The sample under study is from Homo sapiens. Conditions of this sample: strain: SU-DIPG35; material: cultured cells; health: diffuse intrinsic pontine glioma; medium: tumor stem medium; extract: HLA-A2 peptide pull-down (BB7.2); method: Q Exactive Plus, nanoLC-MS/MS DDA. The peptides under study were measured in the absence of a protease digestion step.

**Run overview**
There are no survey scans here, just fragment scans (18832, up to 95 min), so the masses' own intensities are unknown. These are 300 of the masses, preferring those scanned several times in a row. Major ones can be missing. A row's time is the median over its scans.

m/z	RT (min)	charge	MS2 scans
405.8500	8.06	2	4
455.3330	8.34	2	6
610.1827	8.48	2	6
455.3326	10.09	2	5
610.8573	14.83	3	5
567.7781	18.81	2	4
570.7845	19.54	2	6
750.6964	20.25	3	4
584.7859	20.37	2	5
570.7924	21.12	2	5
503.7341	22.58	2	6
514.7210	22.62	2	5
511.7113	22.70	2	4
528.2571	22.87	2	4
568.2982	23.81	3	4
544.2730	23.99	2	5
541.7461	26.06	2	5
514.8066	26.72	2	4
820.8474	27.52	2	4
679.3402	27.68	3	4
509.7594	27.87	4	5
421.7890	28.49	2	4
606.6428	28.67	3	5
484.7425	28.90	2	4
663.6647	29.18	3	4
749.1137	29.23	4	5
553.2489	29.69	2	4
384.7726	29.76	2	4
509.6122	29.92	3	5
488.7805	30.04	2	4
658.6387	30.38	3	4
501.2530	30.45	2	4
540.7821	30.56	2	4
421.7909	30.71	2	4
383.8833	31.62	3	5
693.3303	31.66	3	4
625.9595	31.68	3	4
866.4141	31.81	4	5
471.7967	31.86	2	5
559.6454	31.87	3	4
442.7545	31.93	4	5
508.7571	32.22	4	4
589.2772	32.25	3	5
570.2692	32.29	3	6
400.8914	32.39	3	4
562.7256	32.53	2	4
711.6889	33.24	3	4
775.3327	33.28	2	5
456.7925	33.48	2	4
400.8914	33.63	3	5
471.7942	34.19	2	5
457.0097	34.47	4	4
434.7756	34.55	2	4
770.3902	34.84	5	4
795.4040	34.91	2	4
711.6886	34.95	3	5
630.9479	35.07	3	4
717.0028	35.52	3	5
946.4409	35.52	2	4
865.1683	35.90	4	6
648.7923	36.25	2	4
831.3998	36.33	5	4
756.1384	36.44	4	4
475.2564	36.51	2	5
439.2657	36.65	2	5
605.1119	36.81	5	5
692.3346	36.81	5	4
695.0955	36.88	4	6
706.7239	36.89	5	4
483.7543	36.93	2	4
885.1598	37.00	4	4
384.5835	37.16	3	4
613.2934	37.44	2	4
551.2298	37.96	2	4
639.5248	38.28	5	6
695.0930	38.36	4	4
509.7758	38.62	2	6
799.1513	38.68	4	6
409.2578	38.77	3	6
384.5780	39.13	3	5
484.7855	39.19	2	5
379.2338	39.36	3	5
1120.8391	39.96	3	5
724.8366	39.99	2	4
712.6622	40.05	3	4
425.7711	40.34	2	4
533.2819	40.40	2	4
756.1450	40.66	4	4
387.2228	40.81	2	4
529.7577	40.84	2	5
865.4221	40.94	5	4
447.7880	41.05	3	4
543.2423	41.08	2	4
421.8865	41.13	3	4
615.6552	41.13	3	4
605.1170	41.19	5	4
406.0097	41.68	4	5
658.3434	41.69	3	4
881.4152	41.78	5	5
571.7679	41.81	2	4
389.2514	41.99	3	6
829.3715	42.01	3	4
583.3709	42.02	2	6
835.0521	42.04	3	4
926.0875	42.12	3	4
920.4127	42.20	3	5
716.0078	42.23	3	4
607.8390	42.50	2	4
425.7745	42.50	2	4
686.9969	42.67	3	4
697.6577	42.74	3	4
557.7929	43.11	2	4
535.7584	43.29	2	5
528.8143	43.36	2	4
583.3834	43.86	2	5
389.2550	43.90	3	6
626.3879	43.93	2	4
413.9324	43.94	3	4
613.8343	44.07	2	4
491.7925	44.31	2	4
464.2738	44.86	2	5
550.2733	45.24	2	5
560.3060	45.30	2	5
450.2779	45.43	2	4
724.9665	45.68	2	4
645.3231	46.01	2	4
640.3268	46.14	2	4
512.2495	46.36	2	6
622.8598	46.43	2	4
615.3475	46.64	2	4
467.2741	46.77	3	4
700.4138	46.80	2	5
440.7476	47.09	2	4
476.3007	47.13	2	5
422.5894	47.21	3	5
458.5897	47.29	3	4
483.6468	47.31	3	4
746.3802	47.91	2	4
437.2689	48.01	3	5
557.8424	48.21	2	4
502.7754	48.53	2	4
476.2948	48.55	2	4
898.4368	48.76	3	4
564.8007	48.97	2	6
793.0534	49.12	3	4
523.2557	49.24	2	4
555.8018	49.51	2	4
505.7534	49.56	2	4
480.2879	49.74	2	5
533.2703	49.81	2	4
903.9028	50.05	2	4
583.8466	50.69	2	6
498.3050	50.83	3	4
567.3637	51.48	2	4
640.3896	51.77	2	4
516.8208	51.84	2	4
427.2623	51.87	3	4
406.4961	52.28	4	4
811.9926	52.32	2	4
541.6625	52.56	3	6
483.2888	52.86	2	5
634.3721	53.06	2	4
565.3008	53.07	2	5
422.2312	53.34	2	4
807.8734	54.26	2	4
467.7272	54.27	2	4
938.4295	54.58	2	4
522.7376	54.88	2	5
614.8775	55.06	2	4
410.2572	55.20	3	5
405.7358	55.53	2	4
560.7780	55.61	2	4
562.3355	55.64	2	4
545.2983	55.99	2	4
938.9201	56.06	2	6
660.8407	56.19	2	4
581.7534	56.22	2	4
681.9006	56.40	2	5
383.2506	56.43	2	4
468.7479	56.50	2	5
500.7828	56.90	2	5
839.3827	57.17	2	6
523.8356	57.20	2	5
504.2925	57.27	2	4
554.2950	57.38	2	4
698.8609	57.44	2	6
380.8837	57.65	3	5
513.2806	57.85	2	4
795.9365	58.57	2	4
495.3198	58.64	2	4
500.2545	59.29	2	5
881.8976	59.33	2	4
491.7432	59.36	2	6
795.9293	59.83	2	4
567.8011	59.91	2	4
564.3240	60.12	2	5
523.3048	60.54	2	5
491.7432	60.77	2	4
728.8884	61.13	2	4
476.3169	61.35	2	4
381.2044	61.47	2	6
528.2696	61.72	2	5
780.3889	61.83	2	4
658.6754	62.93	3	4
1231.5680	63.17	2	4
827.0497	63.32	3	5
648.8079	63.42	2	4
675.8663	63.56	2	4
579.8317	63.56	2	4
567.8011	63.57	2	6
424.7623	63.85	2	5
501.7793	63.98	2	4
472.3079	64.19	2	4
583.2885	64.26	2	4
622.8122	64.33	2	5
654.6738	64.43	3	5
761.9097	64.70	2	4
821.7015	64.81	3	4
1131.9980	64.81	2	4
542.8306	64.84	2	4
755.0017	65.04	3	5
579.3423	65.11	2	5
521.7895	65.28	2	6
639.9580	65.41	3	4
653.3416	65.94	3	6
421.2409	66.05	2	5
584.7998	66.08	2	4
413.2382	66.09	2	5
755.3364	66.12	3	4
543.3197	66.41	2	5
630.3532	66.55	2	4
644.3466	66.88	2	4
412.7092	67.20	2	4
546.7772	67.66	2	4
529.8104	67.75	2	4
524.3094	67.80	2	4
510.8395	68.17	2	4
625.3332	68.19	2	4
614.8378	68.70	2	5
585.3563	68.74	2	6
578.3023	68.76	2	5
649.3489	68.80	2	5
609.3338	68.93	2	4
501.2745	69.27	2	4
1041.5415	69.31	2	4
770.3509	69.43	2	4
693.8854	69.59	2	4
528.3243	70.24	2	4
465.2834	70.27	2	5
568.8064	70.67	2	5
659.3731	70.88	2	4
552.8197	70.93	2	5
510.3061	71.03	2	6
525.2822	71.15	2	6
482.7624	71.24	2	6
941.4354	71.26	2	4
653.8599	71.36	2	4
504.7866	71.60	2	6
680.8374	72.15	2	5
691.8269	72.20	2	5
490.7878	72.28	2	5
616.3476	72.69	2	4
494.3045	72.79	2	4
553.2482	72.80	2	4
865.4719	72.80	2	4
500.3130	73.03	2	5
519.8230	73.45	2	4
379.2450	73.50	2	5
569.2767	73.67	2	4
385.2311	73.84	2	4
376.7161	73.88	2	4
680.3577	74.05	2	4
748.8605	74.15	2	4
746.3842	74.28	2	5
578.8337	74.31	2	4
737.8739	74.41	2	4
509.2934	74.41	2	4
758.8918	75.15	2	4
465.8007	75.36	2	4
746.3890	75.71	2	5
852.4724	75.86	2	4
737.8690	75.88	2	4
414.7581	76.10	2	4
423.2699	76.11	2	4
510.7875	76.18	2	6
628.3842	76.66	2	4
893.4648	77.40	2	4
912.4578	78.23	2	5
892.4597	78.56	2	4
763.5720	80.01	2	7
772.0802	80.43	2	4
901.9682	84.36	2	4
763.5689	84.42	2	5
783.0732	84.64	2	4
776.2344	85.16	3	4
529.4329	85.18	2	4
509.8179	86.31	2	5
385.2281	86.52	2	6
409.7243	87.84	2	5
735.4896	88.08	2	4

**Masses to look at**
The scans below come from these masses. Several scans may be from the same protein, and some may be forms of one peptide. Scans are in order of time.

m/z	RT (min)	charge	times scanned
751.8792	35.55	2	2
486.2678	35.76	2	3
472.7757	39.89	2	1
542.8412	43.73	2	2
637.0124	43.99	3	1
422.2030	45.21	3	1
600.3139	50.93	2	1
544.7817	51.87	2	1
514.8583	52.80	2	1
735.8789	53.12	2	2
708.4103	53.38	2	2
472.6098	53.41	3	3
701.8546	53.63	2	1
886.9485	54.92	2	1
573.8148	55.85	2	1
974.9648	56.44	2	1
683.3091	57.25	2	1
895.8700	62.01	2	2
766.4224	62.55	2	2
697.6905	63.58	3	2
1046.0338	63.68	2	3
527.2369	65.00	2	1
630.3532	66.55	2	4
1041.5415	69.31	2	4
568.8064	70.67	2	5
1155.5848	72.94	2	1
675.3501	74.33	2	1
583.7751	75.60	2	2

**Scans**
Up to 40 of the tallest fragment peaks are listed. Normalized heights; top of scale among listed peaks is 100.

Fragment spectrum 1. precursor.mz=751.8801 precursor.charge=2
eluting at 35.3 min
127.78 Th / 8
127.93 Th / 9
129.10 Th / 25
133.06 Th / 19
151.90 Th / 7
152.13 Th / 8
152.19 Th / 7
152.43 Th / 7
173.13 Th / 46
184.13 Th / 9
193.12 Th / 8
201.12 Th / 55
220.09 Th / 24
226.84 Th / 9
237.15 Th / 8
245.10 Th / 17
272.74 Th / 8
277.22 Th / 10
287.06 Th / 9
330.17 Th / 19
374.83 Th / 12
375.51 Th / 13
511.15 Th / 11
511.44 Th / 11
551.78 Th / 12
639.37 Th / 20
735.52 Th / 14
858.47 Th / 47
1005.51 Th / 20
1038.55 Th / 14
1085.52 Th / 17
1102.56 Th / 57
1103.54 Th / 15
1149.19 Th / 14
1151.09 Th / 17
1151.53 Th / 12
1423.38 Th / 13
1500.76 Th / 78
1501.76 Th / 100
Peptide matches:
  TVEAPM(ox)PKLATQSN | 99%
Protein: Heat shock protein beta-1 (HSPB1, P04792)
What each peak is: {"y1": 133.06, "y2": 220.09, "y8": 858.47, "y9": 1005.51, "y10": 1102.56, "y10^2": 551.78, "b2": 201.12, "b3": 330.17, "y10-CH4SO": 1038.55, "y10-NH3": 1085.52, "a2": 173.13}

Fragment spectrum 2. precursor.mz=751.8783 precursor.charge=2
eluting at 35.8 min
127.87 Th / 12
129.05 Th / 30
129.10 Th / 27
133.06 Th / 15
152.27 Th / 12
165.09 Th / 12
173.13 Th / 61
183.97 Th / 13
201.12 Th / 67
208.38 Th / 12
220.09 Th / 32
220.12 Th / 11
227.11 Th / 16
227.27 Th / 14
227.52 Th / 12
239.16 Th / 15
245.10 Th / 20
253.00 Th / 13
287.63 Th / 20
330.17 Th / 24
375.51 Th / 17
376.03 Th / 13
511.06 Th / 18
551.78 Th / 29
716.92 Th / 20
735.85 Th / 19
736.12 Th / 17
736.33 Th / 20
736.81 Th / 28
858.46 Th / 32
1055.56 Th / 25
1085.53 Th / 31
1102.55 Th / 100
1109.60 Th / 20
The same precursor as scan 1 and at about the same time. Recurring here: scan 1's b2, b3, y1, y2, y8, y10 and y10^2.
Peptide matches:
  TVEAPM(ox)PKLATQSN | 90%
Protein: Heat shock protein beta-1 (HSPB1, P04792)
What each peak is: {"y1": 133.06, "y2": 220.09, "y8": 858.46, "y10": 1102.55, "y10^2": 551.78, "b2": 201.12, "b3": 330.17, "y10-NH3": 1085.53, "y11-CH4SO": 1109.60, "a2": 173.13, "internal PM(ox)": 245.10}

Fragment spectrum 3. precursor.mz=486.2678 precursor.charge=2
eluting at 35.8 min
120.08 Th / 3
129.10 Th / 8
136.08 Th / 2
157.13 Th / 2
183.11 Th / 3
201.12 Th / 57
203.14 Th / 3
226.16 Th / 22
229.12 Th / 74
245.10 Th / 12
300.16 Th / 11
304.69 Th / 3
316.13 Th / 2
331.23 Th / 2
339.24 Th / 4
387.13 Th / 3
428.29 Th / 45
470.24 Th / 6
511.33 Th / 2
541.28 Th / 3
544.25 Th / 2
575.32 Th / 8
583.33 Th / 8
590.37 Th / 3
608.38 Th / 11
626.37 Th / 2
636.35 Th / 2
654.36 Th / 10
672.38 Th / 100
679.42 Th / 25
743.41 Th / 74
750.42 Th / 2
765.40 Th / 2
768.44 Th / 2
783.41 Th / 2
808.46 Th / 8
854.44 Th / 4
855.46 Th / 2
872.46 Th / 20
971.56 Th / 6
Peptide matches:
  VEAPM(ox)PKLA | 99%
Protein: Heat shock protein beta-1 (HSPB1, P04792)
What each peak is: {"y2": 203.14, "y3": 331.23, "y4": 428.29, "y5": 575.32, "y6": 672.38, "y7": 743.41, "y8": 872.46, "b2": 229.12, "b3": 300.16, "b5": 544.25, "y5-CH4SO": 511.33, "y6-CH4SO": 608.38, "y7-CH4SO": 679.42, "y8-CH4SO": 808.46, "y8-H2O": 854.44, "a2": 201.12, "internal PK": 226.16, "internal PM(ox)": 245.10, "internal APM(ox)": 316.13, "internal PKL": 339.24, "internal PM(ox)PK": 470.24, "internal PM(ox)PKL": 583.33}

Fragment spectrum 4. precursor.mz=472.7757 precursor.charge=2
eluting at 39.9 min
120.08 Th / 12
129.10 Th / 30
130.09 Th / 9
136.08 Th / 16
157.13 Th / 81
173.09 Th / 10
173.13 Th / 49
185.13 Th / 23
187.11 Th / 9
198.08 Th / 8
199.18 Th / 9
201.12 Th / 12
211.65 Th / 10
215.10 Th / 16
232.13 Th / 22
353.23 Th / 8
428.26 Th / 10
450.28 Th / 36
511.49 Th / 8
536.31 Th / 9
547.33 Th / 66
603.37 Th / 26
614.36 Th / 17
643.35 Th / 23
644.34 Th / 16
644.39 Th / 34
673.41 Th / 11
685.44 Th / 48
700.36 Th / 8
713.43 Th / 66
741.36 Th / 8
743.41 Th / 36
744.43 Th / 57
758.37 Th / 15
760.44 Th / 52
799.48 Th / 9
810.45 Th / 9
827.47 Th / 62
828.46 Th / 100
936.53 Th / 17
Peptide matches:
  ALSRVSVNV | 99%
Protein: tRNA-splicing endonuclease subunit Sen2 (TSEN2, Q8NCE0)
What each peak is: {"y2": 232.13, "y6": 673.41, "y7": 760.44, "b2": 185.13, "b4": 428.26, "b6": 614.36, "b7": 713.43, "b8": 827.47, "y2-NH3": 215.10, "y7-NH3": 743.41, "b8-NH3": 810.45, "a2": 157.13, "a7": 685.44, "a8": 799.48}

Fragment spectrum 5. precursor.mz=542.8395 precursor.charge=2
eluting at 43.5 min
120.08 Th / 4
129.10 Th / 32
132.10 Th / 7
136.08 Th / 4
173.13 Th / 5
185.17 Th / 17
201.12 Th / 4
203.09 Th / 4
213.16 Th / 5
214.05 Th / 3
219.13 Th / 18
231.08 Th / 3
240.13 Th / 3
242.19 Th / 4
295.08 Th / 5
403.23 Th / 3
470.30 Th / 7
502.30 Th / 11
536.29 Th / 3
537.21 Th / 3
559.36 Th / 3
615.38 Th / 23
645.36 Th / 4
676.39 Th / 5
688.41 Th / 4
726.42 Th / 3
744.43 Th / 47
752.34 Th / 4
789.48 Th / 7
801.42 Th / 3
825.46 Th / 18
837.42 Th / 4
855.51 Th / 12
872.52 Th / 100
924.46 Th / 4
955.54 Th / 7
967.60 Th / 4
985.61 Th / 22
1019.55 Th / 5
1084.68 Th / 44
Peptide matches:
  VLKEIVERV | 99%
Protein: Caprin-1 (CAPRIN1, Q14444)
What each peak is: {"y3": 403.23, "y4": 502.30, "y5": 615.38, "y6": 744.43, "y7": 872.52, "y8": 985.61, "b2": 213.16, "b4": 470.30, "b8": 967.60, "y6-H2O": 726.42, "a2": 185.17, "precursor": 1084.68, "internal LK": 242.19}

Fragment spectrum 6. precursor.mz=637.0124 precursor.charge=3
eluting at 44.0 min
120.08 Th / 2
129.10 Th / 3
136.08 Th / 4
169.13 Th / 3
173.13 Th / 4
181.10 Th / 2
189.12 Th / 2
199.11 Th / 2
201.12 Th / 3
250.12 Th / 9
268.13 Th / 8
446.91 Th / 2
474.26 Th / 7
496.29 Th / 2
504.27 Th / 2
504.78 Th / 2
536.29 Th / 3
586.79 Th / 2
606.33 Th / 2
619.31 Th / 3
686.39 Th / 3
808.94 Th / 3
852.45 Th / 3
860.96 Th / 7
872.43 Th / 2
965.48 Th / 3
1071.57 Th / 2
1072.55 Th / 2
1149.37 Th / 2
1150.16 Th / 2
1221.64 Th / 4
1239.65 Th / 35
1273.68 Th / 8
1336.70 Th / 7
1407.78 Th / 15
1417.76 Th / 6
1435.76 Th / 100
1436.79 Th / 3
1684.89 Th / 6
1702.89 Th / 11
Peptide matches:
  RKPPSSLGM(ox)TPAPVPTSLG | 90%
Protein: Splicing factor, arginine/serine-rich 19 (SCAF1, Q9H7N4)
What each peak is: {"y2": 189.12, "y5": 474.26, "b10": 1071.57, "b10^2": 536.29, "b12": 1239.65, "b13": 1336.70, "b14": 1435.76, "b17^2": 860.96, "b12-H2O": 1221.64, "b14-H2O": 1417.76, "b16-NH3^2": 808.94, "b17-H2O": 1702.89, "b17-NH3^2": 852.45, "a14": 1407.78, "internal SL-CO": 173.13, "internal TP-H2O": 181.10, "internal TP": 199.11, "internal SL": 201.12}

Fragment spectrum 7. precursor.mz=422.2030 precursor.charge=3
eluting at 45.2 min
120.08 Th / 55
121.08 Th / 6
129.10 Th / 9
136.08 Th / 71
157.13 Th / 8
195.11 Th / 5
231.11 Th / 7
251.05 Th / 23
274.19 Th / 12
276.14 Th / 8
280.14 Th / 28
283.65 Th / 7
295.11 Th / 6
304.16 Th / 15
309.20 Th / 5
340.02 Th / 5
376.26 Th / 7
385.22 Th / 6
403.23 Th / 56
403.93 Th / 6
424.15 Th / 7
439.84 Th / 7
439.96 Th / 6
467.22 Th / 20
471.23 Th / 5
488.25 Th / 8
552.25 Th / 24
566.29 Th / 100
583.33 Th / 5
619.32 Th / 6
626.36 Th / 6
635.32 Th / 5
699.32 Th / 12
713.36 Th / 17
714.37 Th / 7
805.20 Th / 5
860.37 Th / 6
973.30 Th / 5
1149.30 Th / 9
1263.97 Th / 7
Peptide matches:
  KM(ox)FEFYERV | 99%
Protein: NADH dehydrogenase [ubiquinone] iron-sulfur protein 2, mitochondrial (NDUFS2, O75306)
What each peak is: {"y2": 274.19, "y3": 403.23, "y4": 566.29, "y4^2": 283.65, "y5": 713.36, "b2": 276.14, "b4": 552.25, "b5": 699.32, "y3-H2O": 385.22, "b4-CH4SO": 488.25, "b5-CH4SO": 635.32, "internal M(ox)F": 295.11, "internal M(ox)FE": 424.15, "imm(Y)": 136.08}

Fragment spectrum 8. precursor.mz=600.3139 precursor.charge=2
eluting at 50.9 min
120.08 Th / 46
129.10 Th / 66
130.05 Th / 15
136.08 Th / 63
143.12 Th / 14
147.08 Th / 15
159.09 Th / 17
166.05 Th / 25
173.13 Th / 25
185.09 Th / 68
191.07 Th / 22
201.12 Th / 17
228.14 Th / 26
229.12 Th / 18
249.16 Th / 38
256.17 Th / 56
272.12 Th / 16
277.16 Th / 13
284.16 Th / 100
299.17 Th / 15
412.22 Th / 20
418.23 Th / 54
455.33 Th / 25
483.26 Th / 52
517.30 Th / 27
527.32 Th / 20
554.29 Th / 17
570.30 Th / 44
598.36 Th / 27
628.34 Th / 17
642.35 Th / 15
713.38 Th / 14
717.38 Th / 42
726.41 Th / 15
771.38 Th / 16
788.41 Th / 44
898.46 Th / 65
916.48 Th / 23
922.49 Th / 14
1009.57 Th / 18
Peptide matches:
  (ac)-AAVQAAEVKVDG | 99%
Protein: Lysine--tRNA ligase (KARS1, Q15046)
What each peak is: {"y2": 191.07, "y4": 418.23, "y5": 517.30, "y7": 717.38, "y8": 788.41, "y9": 916.48, "b2": 185.09, "b3": 284.16, "b4": 412.22, "b5": 483.26, "b6": 554.29, "b10": 1009.57, "y3-H2O": 272.12, "y6-H2O": 628.34, "y9-H2O": 898.46, "a3": 256.17, "internal EV-CO": 201.12, "internal VQ": 228.14, "internal EV": 229.12, "internal AVQ": 299.17}

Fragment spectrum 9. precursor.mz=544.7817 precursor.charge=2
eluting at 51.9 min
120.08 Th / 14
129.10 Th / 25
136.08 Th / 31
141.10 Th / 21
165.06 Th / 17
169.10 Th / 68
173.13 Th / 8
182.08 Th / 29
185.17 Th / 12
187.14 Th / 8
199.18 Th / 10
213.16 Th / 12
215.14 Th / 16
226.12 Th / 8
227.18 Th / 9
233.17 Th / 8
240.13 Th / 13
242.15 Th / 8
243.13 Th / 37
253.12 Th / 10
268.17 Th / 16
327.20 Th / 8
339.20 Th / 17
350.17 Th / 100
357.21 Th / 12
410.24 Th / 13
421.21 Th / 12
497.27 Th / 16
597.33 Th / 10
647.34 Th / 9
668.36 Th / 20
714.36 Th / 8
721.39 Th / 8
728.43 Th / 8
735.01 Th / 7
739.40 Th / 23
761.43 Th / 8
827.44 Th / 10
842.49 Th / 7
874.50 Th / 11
Peptide matches:
  IESPAVAAPAY | 99%
Protein: Heat shock protein beta-1 (HSPB1, P04792)
What each peak is: {"y1": 182.08, "y2": 253.12, "y3": 350.17, "y4": 421.21, "b2": 243.13, "b6": 597.33, "b7": 668.36, "b8": 739.40, "b8-H2O": 721.39, "a2": 215.14, "internal PA-CO": 141.10, "internal PA": 169.10, "internal AAP": 240.13, "internal AVA": 242.15, "internal PAV": 268.17, "internal PAVA": 339.20, "internal PAVAA": 410.24, "imm(Y)": 136.08}

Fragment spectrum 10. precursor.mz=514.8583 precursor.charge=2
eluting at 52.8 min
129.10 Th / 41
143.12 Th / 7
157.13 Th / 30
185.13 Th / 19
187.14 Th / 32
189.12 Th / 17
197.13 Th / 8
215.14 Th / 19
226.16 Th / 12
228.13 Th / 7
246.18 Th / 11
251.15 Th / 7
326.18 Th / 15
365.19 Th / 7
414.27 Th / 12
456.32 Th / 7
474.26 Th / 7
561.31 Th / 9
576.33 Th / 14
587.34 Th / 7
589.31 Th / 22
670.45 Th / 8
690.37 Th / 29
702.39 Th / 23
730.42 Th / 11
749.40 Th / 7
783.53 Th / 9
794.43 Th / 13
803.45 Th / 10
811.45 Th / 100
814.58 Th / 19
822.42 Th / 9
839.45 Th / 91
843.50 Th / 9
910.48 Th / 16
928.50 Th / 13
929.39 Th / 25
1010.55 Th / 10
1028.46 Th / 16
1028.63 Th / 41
Peptide matches:
  TLLKTIIKV | 90%
Protein: Coiled-coil and C2 domain-containing protein 2A (CC2D2A, Q9P2K1)
What each peak is: {"y2": 246.18, "y7": 814.58, "b2": 215.14, "b4": 456.32, "b6": 670.45, "b7": 783.53, "b2-H2O": 197.13, "a2": 187.14}

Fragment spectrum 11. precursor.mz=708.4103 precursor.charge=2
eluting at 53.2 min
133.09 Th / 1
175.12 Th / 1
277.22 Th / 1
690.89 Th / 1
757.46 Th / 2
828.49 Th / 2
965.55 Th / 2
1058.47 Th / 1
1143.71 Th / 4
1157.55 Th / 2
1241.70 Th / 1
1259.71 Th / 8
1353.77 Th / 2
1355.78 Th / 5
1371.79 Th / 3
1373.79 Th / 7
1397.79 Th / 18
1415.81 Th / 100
Peptide matches:
  (ac)-TERRVPFSLLR | 60%
Protein: Heat shock protein beta-1 (HSPB1, P04792), if the peptide is right
What each peak is: {"y1": 175.12, "y9": 1143.71, "b10": 1241.70, "precursor": 1415.81}

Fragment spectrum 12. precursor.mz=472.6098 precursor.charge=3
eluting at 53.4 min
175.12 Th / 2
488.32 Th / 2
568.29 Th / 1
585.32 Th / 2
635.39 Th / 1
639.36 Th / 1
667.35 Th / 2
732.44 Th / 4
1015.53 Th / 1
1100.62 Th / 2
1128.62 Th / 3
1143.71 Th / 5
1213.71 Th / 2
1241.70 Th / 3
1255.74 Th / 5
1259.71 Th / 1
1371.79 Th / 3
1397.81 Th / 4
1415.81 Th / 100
Peptide matches:
  (ac)-TERRVPFSLLR | 99%
Protein: Heat shock protein beta-1 (HSPB1, P04792)
What each peak is: {"y1": 175.12, "y4": 488.32, "y5": 635.39, "y6": 732.44, "y9": 1143.71, "b8": 1015.53, "b9": 1128.62, "b10": 1241.70, "b4-NH3": 568.29, "b5-NH3": 667.35, "a9": 1100.62, "a10": 1213.71, "precursor": 1415.81}

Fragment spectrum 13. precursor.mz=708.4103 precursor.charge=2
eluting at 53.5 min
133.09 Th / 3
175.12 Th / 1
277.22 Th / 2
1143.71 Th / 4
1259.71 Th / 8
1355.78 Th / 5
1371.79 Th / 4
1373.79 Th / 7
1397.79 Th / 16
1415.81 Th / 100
Peptide matches:
  (ac)-TERRVPFSLLR | 60%
Protein: Heat shock protein beta-1 (HSPB1, P04792), if the peptide is right
What each peak is: {"y1": 175.12, "y9": 1143.71, "precursor": 1415.81}

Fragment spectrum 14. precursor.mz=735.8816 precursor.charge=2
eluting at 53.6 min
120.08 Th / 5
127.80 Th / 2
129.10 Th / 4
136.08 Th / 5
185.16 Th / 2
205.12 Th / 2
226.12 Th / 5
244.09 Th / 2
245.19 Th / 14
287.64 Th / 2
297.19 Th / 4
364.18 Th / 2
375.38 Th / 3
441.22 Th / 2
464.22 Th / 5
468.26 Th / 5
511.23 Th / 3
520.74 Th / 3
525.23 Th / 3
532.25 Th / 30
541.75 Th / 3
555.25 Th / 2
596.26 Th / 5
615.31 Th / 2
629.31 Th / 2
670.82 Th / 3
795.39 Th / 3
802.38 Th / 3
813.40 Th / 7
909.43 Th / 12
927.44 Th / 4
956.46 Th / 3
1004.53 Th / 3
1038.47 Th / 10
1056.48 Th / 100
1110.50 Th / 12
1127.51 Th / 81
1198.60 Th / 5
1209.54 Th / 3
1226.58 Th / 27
Peptide matches:
  RLM(ox)DPPSNEAVLL | 99%
Protein: ATP-dependent DNA/RNA helicase DHX36 (DHX36, Q9H2U1)
What each peak is: {"y2": 245.19, "b4": 532.25, "b5": 629.31, "b7": 813.40, "b8": 927.44, "b8^2": 464.22, "b9": 1056.48, "b10": 1127.51, "b11": 1226.58, "b4-CH4SO": 468.26, "b7-H2O": 795.39, "b8-H2O": 909.43, "b9-H2O": 1038.47, "b10-NH3": 1110.50, "b10-H2O^2": 555.25, "b11-NH3": 1209.54, "internal NE": 244.09, "internal PPSNE": 525.23, "internal PPSNEA": 596.26}

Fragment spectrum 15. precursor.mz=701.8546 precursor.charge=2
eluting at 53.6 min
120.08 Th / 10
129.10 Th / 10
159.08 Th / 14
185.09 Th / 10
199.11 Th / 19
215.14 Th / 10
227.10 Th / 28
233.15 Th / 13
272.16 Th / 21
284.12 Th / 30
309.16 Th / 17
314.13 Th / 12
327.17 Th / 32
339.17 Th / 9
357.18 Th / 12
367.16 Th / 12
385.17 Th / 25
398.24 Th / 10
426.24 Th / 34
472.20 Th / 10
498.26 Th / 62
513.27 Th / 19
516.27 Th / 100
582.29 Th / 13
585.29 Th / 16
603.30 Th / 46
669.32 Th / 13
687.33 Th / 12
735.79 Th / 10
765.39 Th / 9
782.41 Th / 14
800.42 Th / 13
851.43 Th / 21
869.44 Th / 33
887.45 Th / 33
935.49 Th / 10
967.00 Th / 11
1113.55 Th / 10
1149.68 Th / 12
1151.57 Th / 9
Peptide matches:
  PTQVSSSLSPEGTL | 99%
Protein: Heat shock protein beta-1 (HSPB1, P04792)
What each peak is: {"y2": 233.15, "y5": 516.27, "y6": 603.30, "b2": 199.11, "b3": 327.17, "b4": 426.24, "b5": 513.27, "b7": 687.33, "b8": 800.42, "b9": 887.45, "b11": 1113.55, "y2-H2O": 215.14, "y3-H2O": 272.16, "y5-H2O": 498.26, "y6-H2O": 585.29, "b3-H2O": 309.16, "b6-H2O": 582.29, "b7-H2O": 669.32, "b8-H2O": 782.41, "b9-H2O": 869.44, "a4": 398.24, "internal GT": 159.08, "internal SP": 185.09, "internal PE": 227.10, "internal PEG": 284.12, "internal SPE": 314.13, "internal PEGT": 385.17}

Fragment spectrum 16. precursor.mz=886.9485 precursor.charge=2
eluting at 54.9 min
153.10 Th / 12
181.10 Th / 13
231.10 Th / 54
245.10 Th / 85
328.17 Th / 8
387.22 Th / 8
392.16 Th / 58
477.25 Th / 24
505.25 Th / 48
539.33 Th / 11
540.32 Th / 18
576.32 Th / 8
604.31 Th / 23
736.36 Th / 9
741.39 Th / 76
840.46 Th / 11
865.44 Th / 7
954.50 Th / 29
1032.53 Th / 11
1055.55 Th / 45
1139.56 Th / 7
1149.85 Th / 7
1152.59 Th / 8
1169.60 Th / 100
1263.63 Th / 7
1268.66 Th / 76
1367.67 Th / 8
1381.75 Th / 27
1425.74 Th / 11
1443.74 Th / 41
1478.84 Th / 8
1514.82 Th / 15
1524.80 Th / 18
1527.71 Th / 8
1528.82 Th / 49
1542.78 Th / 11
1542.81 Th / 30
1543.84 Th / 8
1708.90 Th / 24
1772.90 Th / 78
Peptide matches:
  PM(ox)FIVNTNVPRASVPD | 99%
Protein: Macrophage migration inhibitory factor (MIF, P14174)
What each peak is: {"y2": 231.10, "y7": 741.39, "y8": 840.46, "y9": 954.50, "y10": 1055.55, "y11": 1169.60, "y12": 1268.66, "y13": 1381.75, "y14": 1528.82, "b2": 245.10, "b3": 392.16, "b4": 505.25, "b5": 604.31, "b13": 1443.74, "b14": 1542.81, "b2-CH4SO": 181.10, "b3-CH4SO": 328.17, "b13-H2O": 1425.74, "b14-H2O": 1524.80, "a4": 477.25, "a5": 576.32, "a14": 1514.82, "precursor": 1772.90}

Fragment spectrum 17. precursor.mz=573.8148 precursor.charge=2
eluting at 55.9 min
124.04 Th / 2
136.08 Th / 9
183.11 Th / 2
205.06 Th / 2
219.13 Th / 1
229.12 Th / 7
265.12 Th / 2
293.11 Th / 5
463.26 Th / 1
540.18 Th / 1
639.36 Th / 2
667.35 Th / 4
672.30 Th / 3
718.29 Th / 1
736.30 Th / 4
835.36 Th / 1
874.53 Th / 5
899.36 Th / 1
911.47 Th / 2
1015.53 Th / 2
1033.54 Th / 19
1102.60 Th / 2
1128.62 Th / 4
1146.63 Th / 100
Against scan 12, this peptide measures about 269.19 Da lighter. Recurring here: scan 12's b8. Shifted by that mass: scan 12's y4 to 219.13 (y2 here), y6 to 463.26 (y4 here), y9 to 874.53 (y7 here).
Peptide matches:
  (ac)-TERRVPFSL | 90%
Protein: Heat shock protein beta-1 (HSPB1, P04792)
What each peak is: {"y2": 219.13, "y4": 463.26, "y7": 874.53, "b8": 1015.53, "b5-NH3": 667.35, "b7-NH3": 911.47, "precursor": 1146.63}

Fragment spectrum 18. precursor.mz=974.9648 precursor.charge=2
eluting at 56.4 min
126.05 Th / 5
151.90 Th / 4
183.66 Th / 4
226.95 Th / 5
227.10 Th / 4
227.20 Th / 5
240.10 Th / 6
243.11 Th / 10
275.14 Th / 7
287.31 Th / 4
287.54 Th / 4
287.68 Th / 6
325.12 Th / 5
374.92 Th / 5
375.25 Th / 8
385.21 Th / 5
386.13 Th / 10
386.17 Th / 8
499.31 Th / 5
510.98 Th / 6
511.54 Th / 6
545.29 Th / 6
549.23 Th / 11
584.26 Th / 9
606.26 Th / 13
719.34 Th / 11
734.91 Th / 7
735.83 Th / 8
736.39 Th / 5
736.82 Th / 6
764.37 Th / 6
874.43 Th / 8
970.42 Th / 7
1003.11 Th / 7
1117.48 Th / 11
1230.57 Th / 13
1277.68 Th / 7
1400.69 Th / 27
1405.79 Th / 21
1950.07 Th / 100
Peptide matches:
  (ac)-TNQYGILFKQEQAHDD | 90%
Protein: Superkiller complex protein 8 (SKIC8, Q9GZS3)
What each peak is: {"y3": 386.13, "y8": 970.42, "y9": 1117.48, "y10": 1230.57, "y12": 1400.69, "b3": 386.17, "b4": 549.23, "b5": 606.26, "b6": 719.34, "b2-H2O": 240.10, "b9-H2O^2": 545.29}

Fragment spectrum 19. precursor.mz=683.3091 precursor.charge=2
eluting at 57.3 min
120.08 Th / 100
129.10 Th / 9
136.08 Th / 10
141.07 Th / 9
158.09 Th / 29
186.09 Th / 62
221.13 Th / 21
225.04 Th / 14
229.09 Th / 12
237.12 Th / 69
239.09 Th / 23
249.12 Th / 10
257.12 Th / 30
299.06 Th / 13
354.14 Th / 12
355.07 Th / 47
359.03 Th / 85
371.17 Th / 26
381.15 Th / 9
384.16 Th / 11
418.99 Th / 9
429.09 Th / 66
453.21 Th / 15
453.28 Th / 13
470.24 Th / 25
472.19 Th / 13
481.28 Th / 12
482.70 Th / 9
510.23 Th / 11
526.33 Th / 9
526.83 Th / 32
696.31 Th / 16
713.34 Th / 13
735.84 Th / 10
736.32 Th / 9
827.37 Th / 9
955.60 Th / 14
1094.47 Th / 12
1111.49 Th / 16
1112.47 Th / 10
Peptide matches:
  NAANVGWNNSTFA | 99%
Protein: Macrophage migration inhibitory factor (MIF, P14174)
What each peak is: {"y2": 237.12, "b2": 186.09, "b3": 257.12, "b4": 371.17, "b5": 470.24, "b7": 713.34, "b4-NH3": 354.14, "b5-NH3": 453.21, "b6-NH3": 510.23, "b7-NH3": 696.31, "b11-H2O": 1111.49, "b11-NH3": 1112.47, "a2": 158.09, "internal GWNN": 472.19}

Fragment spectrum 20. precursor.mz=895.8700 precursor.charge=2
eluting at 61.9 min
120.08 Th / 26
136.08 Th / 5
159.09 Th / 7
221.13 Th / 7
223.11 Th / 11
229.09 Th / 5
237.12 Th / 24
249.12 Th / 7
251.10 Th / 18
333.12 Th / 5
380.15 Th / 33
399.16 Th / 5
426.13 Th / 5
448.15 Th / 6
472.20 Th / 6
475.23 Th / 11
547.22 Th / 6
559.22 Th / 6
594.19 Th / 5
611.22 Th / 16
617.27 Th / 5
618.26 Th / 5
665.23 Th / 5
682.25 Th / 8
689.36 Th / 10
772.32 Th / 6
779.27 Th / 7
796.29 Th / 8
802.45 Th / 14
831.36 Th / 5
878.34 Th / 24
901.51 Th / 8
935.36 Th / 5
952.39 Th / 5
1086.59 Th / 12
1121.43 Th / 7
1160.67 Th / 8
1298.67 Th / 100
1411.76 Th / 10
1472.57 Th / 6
Compared with scan 19, the neutral mass is about 425.12 Da heavier. Recurring here: that scan's y2. Moved by the same mass: that scan's b2 to 611.22 (b5 here), b3 to 682.25 (b6 here), b4 to 796.29 (b7 here).
Peptide matches:
  YDM(ox)NAANVGWNNSTFA | 90%
Protein: Macrophage migration inhibitory factor (MIF, P14174)
What each peak is: {"y2": 237.12, "b3": 426.13, "b5": 611.22, "b6": 682.25, "b7": 796.29, "b9": 952.39, "b5-CH4SO": 547.22, "b5-NH3": 594.19, "b6-NH3": 665.23, "b7-NH3": 779.27, "b8-CH4SO": 831.36, "b8-NH3": 878.34, "b9-NH3": 935.36, "b10-NH3": 1121.43, "a2": 251.10, "internal M(ox)NA": 333.12, "internal DM(ox)NA": 448.15, "internal GWNN": 472.20, "imm(Y)": 136.08, "imm(W)": 159.09}

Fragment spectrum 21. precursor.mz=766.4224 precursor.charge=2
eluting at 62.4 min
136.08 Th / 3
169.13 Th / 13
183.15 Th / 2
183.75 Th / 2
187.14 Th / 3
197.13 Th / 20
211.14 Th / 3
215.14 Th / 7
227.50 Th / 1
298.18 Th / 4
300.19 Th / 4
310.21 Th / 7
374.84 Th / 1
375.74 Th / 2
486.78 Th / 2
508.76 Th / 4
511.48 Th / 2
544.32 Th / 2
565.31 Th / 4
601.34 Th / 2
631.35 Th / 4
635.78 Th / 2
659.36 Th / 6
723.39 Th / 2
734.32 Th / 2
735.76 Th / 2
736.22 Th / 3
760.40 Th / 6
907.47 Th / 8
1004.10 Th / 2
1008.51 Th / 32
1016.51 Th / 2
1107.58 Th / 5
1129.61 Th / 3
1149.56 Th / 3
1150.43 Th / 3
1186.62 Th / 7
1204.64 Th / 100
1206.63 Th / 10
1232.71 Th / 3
Peptide matches:
  ITIPVTFESRAQLG | 99%
Protein: Heat shock protein beta-1 (HSPB1, P04792)
What each peak is: {"y5": 544.32, "y6": 631.35, "y7": 760.40, "y8": 907.47, "y9": 1008.51, "y10": 1107.58, "y11": 1204.64, "y12^2": 659.36, "b2": 215.14, "y11-H2O": 1186.62, "b2-H2O": 197.13, "b3-H2O": 310.21, "a2": 187.14, "internal IP-CO": 183.15, "internal IP": 211.14, "internal PVT": 298.18}

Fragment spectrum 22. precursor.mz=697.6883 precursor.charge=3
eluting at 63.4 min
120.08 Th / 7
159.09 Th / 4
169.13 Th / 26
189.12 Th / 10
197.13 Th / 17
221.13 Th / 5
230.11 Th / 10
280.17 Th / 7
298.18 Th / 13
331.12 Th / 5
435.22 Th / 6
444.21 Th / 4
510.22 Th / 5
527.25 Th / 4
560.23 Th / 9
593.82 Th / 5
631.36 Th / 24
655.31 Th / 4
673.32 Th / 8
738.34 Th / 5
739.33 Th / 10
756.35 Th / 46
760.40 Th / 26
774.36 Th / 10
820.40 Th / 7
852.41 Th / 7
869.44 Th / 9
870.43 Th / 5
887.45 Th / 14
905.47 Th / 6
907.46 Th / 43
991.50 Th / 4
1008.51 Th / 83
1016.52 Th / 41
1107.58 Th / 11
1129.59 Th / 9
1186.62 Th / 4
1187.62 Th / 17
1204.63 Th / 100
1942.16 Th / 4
Against scan 21, this peptide measures about 559.21 Da heavier. The peaks in common include scan 21's y6, y7, y8, y9, y10 and y11. Moved by the same mass: that scan's b2 to 774.36 (b7 here).
Peptide matches:
  TQSNEITIPVTFESRAQLG | 99%
Protein: Heat shock protein beta-1 (HSPB1, P04792)
What each peak is: {"y2": 189.12, "y6": 631.36, "y7": 760.40, "y8": 907.46, "y9": 1008.51, "y10": 1107.58, "y11": 1204.63, "b2": 230.11, "b5": 560.23, "b6": 673.32, "b7": 774.36, "b8": 887.45, "y11-H2O": 1186.62, "y11-H2O^2": 593.82, "b6-H2O": 655.31, "b7-H2O": 756.35, "b8-H2O": 869.44, "b8-NH3": 870.43, "internal PV-CO": 169.13, "internal PV": 197.13, "internal PVT-H2O": 280.17, "internal PVT": 298.18, "internal SNE": 331.12, "internal SNEI": 444.21, "imm(F)": 120.08}

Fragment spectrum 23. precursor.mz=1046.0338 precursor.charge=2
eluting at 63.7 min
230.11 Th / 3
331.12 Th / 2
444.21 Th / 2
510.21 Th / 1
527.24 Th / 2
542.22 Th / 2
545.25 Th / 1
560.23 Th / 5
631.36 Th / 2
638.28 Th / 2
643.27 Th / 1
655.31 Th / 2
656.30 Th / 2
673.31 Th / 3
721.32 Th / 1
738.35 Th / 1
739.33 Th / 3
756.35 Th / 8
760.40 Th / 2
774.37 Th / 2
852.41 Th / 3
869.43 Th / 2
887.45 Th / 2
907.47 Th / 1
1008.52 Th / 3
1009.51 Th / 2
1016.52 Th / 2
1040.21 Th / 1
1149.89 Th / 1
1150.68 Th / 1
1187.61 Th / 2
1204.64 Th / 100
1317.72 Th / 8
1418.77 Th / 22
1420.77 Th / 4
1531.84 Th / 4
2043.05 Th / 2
The same neutral mass as scan 22, in a different charge state and at about the same time. Shared peaks include scan 22's b6, b7, b8, y6, y7, y8, y9 and y11.
Peptide matches:
  TQSNEITIPVTFESRAQLG | 99%
Protein: Heat shock protein beta-1 (HSPB1, P04792)
What each peak is: {"y6": 631.36, "y7": 760.40, "y8": 907.47, "y9": 1008.52, "y11": 1204.64, "y12": 1317.72, "y13": 1418.77, "b2": 230.11, "b5": 560.23, "b6": 673.31, "b7": 774.37, "b8": 887.45, "y11-NH3": 1187.61, "b5-H2O": 542.22, "b6-H2O": 655.31, "b6-NH3": 656.30, "b7-H2O": 756.35, "b8-H2O": 869.43, "internal SNE": 331.12, "internal SNEI": 444.21}

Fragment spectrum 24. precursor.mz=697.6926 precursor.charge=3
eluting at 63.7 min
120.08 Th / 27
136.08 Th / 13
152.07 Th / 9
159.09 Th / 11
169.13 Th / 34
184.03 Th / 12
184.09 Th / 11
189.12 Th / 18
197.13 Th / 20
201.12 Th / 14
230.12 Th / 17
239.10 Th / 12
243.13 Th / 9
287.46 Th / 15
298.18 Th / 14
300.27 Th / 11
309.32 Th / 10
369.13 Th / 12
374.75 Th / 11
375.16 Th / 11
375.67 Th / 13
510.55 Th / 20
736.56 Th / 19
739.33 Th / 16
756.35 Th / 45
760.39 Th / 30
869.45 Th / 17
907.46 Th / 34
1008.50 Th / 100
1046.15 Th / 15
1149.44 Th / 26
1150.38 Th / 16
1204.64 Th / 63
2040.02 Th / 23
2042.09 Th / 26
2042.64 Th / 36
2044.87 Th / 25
Same neutral mass as scan 23, in a different charge state and at about the same time. Shared peaks include that scan's b2, y7, y8, y9 and y11.
Peptide matches:
  TQSNEITIPVTFESRAQLG | 90%
Protein: Heat shock protein beta-1 (HSPB1, P04792)
What each peak is: {"y2": 189.12, "y7": 760.39, "y8": 907.46, "y9": 1008.50, "y11": 1204.64, "b2": 230.12, "b7-H2O": 756.35, "b8-H2O": 869.45, "internal PV-CO": 169.13, "internal PV": 197.13, "internal VT": 201.12, "internal EI": 243.13, "internal PVT": 298.18, "imm(F)": 120.08}

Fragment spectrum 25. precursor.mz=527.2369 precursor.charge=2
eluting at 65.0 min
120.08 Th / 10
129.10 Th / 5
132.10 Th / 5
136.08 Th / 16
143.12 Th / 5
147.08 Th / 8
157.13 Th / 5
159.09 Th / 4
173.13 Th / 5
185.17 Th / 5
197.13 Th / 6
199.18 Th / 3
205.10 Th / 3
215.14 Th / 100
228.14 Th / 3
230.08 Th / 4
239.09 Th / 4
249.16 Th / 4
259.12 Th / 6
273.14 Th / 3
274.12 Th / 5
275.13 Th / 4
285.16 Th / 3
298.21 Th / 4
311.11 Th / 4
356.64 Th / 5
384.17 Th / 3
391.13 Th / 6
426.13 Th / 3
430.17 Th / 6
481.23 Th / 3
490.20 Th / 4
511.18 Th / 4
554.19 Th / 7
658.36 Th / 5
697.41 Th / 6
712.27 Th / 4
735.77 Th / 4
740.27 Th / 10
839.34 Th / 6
Peptide matches:
  YM(ox)DQWVPV | 99%
Protein: Growth arrest and DNA damage-inducible protein GADD45 alpha (GADD45A, P24522)
What each peak is: {"y2": 215.14, "b2": 311.11, "b3": 426.13, "b4": 554.19, "b5": 740.27, "b6": 839.34, "y2-H2O": 197.13, "b4-CH4SO": 490.20, "internal M(ox)DQ": 391.13, "internal DQW": 430.17, "imm(Y)": 136.08, "imm(W)": 159.09}

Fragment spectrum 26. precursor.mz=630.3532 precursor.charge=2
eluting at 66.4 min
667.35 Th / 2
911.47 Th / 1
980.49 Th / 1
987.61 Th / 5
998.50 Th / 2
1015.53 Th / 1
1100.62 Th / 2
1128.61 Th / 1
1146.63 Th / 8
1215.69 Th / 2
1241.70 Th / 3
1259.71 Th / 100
Compared with scan 12, this peptide measures about 156.12 Da lighter. Shared peaks include scan 12's b8 and b9. Shifted by that mass: that scan's y9 to 987.61 (y8 here).
Peptide matches:
  (ac)-TERRVPFSLL | 90%
Protein: Heat shock protein beta-1 (HSPB1, P04792)
What each peak is: {"y8": 987.61, "b8": 1015.53, "b9": 1128.61, "b5-NH3": 667.35, "b7-NH3": 911.47, "b8-NH3": 998.50, "a9": 1100.62, "precursor": 1259.71}

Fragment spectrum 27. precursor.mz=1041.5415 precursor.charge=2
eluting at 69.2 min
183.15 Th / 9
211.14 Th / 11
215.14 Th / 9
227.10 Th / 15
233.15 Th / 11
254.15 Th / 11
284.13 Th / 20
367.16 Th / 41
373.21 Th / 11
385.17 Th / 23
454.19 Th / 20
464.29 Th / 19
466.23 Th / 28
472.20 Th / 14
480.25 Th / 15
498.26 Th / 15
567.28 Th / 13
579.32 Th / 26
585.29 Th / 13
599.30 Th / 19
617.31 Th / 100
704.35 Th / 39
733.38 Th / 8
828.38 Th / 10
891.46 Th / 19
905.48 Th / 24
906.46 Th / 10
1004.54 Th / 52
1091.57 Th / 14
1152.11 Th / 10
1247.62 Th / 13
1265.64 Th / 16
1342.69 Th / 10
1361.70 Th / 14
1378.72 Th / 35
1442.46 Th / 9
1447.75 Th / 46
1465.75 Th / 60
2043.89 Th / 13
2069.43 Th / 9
Peptide matches:
  LPPGVDPTQVSSSLSPEGTLT | 99%
Protein: Heat shock protein beta-1 (HSPB1, P04792)
What each peak is: {"y2": 233.15, "y6": 617.31, "y7": 704.35, "b2": 211.14, "b5": 464.29, "b6": 579.32, "b9": 905.48, "b10": 1004.54, "b11": 1091.57, "b13": 1265.64, "b14": 1378.72, "b15": 1465.75, "y2-H2O": 215.14, "y4-H2O": 373.21, "y6-H2O": 599.30, "b13-H2O": 1247.62, "b14-NH3": 1361.70, "b15-H2O": 1447.75, "a2": 183.15, "internal PE": 227.10, "internal PGV": 254.15, "internal PEG": 284.13, "internal PEGT": 385.17, "internal PPGVD": 466.23, "internal PEGTL": 498.26, "internal PGVDPT": 567.28}

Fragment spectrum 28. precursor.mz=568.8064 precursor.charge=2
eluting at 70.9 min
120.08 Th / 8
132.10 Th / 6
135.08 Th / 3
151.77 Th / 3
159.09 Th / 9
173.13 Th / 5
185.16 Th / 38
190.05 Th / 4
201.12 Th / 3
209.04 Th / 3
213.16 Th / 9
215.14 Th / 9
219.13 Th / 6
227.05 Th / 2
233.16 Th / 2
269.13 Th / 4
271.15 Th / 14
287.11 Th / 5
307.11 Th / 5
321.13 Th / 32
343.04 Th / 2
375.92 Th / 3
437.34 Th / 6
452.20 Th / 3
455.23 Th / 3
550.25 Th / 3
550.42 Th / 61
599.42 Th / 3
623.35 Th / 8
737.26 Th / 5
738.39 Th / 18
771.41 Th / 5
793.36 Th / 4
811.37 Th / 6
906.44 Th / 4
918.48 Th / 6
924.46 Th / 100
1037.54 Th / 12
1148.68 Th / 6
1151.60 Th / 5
Peptide matches:
  VLWDRTFSL | 99%
Protein: Signal transducer and activator of transcription 1-alpha/beta (STAT1, P42224)
What each peak is: {"y1": 132.10, "y2": 219.13, "y5": 623.35, "y6": 738.39, "y7": 924.46, "y8": 1037.54, "b2": 213.16, "b6": 771.41, "b7": 918.48, "y2-H2O": 201.12, "y7-H2O": 906.44, "a2": 185.16, "imm(F)": 120.08, "imm(W)": 159.09}

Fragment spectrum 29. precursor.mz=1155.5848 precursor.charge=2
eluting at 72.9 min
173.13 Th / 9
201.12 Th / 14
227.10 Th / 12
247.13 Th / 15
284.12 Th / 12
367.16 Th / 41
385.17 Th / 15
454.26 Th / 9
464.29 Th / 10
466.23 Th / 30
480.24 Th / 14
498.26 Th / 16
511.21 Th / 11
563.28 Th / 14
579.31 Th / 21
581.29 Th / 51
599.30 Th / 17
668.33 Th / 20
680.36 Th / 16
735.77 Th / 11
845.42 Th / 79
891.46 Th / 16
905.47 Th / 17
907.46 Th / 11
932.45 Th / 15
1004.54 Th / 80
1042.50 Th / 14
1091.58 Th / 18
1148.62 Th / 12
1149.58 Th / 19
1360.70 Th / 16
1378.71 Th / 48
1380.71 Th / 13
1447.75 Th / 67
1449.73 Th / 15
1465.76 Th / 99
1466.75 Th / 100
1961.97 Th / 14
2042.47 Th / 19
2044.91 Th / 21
Relative to scan 27, the neutral mass is about 228.09 Da heavier. The peaks in common include scan 27's b5, b6, b9, b10, b11, b14 and b15. Moved by the same mass: that scan's y7 to 932.45 (y9 here).
Peptide matches:
  LPPGVDPTQVSSSLSPEGTLTVE | 90%
Protein: Heat shock protein beta-1 (HSPB1, P04792)
What each peak is: {"y2": 247.13, "y8": 845.42, "y9": 932.45, "b5": 464.29, "b6": 579.31, "b9": 905.47, "b10": 1004.54, "b11": 1091.58, "b14": 1378.71, "b15": 1465.76, "b14-H2O": 1360.70, "b15-H2O": 1447.75, "internal SL-CO": 173.13, "internal SL": 201.12, "internal PE": 227.10, "internal PEG": 284.12, "internal PEGT": 385.17, "internal PPGVD": 466.23, "internal PEGTL": 498.26, "internal PPGVDP": 563.28, "internal PEGTLT": 599.30, "b15 13C": 1466.75}

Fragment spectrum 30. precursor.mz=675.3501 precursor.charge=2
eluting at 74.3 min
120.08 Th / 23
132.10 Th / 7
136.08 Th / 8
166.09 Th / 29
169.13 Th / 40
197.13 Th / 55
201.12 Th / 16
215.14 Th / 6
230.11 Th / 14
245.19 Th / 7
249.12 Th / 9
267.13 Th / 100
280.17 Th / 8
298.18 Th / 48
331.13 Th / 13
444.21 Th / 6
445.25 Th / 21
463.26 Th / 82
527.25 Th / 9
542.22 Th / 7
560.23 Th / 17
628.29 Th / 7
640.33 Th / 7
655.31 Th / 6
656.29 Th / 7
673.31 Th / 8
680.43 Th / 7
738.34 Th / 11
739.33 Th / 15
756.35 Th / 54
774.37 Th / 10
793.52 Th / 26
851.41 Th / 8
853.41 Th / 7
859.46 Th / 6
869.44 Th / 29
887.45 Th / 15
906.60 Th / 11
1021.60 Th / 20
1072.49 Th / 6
Against scan 22, the neutral mass is about 741.36 Da lighter. The peaks in common include scan 22's b2, b5, b6, b7 and b8.
Peptide matches:
  TQSNEITIPVTF | 99%
Protein: Heat shock protein beta-1 (HSPB1, P04792)
What each peak is: {"y1": 166.09, "y2": 267.13, "y4": 463.26, "b2": 230.11, "b5": 560.23, "b6": 673.31, "b7": 774.37, "b8": 887.45, "y2-H2O": 249.12, "y4-H2O": 445.25, "b5-H2O": 542.22, "b6-H2O": 655.31, "b6-NH3": 656.29, "b7-H2O": 756.35, "b8-H2O": 869.44, "a8": 859.46, "internal PV-CO": 169.13, "internal PV": 197.13, "internal VT": 201.12, "internal IT": 215.14, "internal PVT-H2O": 280.17, "internal PVT": 298.18, "internal SNE": 331.13, "internal SNEI": 444.21, "imm(F)": 120.08}

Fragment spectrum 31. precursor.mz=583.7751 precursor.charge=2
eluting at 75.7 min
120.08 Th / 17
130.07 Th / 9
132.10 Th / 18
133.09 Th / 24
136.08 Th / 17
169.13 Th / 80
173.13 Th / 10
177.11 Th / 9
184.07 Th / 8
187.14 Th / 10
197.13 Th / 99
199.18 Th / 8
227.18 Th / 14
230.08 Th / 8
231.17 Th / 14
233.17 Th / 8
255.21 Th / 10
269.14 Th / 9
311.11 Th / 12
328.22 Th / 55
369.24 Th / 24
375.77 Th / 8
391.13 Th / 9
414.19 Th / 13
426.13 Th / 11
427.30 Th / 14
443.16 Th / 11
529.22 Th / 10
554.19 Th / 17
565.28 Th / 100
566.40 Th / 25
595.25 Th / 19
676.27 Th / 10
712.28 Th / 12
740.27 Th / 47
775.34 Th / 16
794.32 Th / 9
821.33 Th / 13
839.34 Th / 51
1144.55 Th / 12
Relative to scan 25, the neutral mass is about 113.08 Da heavier. Shared peaks include scan 25's b2, b3, b4, b5 and b6. Moved by the same mass: scan 25's y2 to 328.22 (y3 here).
Peptide matches:
  YM(ox)DQWVPVI | 99%
Protein: Growth arrest and DNA damage-inducible protein GADD45 alpha (GADD45A, P24522)
What each peak is: {"y1": 132.10, "y2": 231.17, "y3": 328.22, "b2": 311.11, "b3": 426.13, "b4": 554.19, "b5": 740.27, "b6": 839.34, "b5-CH4SO": 676.27, "b6-CH4SO": 775.34, "b6-H2O": 821.33, "a5": 712.28, "internal M(ox)DQ": 391.13, "imm(Y)": 136.08}

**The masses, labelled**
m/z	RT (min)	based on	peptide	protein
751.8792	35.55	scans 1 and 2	TVEAPM(ox)PKLATQSN	HSPB1
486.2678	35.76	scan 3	VEAPM(ox)PKLA	HSPB1
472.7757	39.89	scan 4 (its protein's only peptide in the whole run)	ALSRVSVNV	TSEN2 (rests on one peptide)
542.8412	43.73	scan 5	VLKEIVERV	CAPRIN1
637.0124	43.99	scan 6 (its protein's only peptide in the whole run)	RKPPSSLGM(ox)TPAPVPTSLG	SCAF1 (rests on one peptide)
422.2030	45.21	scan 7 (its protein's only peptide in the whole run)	KM(ox)FEFYERV	NDUFS2 (rests on one peptide)
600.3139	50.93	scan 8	(ac)-AAVQAAEVKVDG	KARS1
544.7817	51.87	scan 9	IESPAVAAPAY	HSPB1
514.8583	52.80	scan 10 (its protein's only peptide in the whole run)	TLLKTIIKV	CC2D2A (rests on one peptide)
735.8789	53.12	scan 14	RLM(ox)DPPSNEAVLL	DHX36
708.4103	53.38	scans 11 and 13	(ac)-TERRVPFSLLR (uncertain)	HSPB1, if the peptide is right
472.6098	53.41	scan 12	(ac)-TERRVPFSLLR	HSPB1
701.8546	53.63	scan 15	PTQVSSSLSPEGTL	HSPB1
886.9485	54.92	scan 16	PM(ox)FIVNTNVPRASVPD	MIF
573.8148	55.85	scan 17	(ac)-TERRVPFSL	HSPB1
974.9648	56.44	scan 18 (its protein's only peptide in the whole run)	(ac)-TNQYGILFKQEQAHDD	SKIC8 (rests on one peptide)
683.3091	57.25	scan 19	NAANVGWNNSTFA	MIF
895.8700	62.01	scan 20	YDM(ox)NAANVGWNNSTFA	MIF
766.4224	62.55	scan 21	ITIPVTFESRAQLG	HSPB1
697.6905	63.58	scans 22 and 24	TQSNEITIPVTFESRAQLG	HSPB1
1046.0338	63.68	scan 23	TQSNEITIPVTFESRAQLG	HSPB1
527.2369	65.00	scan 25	YM(ox)DQWVPV	GADD45A
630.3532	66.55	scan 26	(ac)-TERRVPFSLL	HSPB1
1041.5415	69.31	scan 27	LPPGVDPTQVSSSLSPEGTLT	HSPB1
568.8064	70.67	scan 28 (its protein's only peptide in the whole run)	VLWDRTFSL	STAT1 (rests on one peptide)
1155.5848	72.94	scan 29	LPPGVDPTQVSSSLSPEGTLTVE	HSPB1
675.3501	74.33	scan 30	TQSNEITIPVTF	HSPB1
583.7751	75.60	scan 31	YM(ox)DQWVPVI	GADD45A

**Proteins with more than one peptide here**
- Scans 1, 2, 3, 9, 12, 15, 17, 21, 22, 23, 24, 26, 27, 29 and 30: 12 peptides of Heat shock protein beta-1 (HSPB1, P04792). These scans cover residues 2-12, 63-73 and 144-192 of its 205 residues. Scans 11 and 13 may belong here too.
- Scans 16, 19 and 20: 3 peptides of Macrophage migration inhibitory factor (MIF, P14174). These scans cover residues 2-17 and 100-115 of its 115 residues.
- Scans 25 and 31: 2 peptides of Growth arrest and DNA damage-inducible protein GADD45 alpha (GADD45A, P24522). These scans cover residues 152-160 of its 165 residues.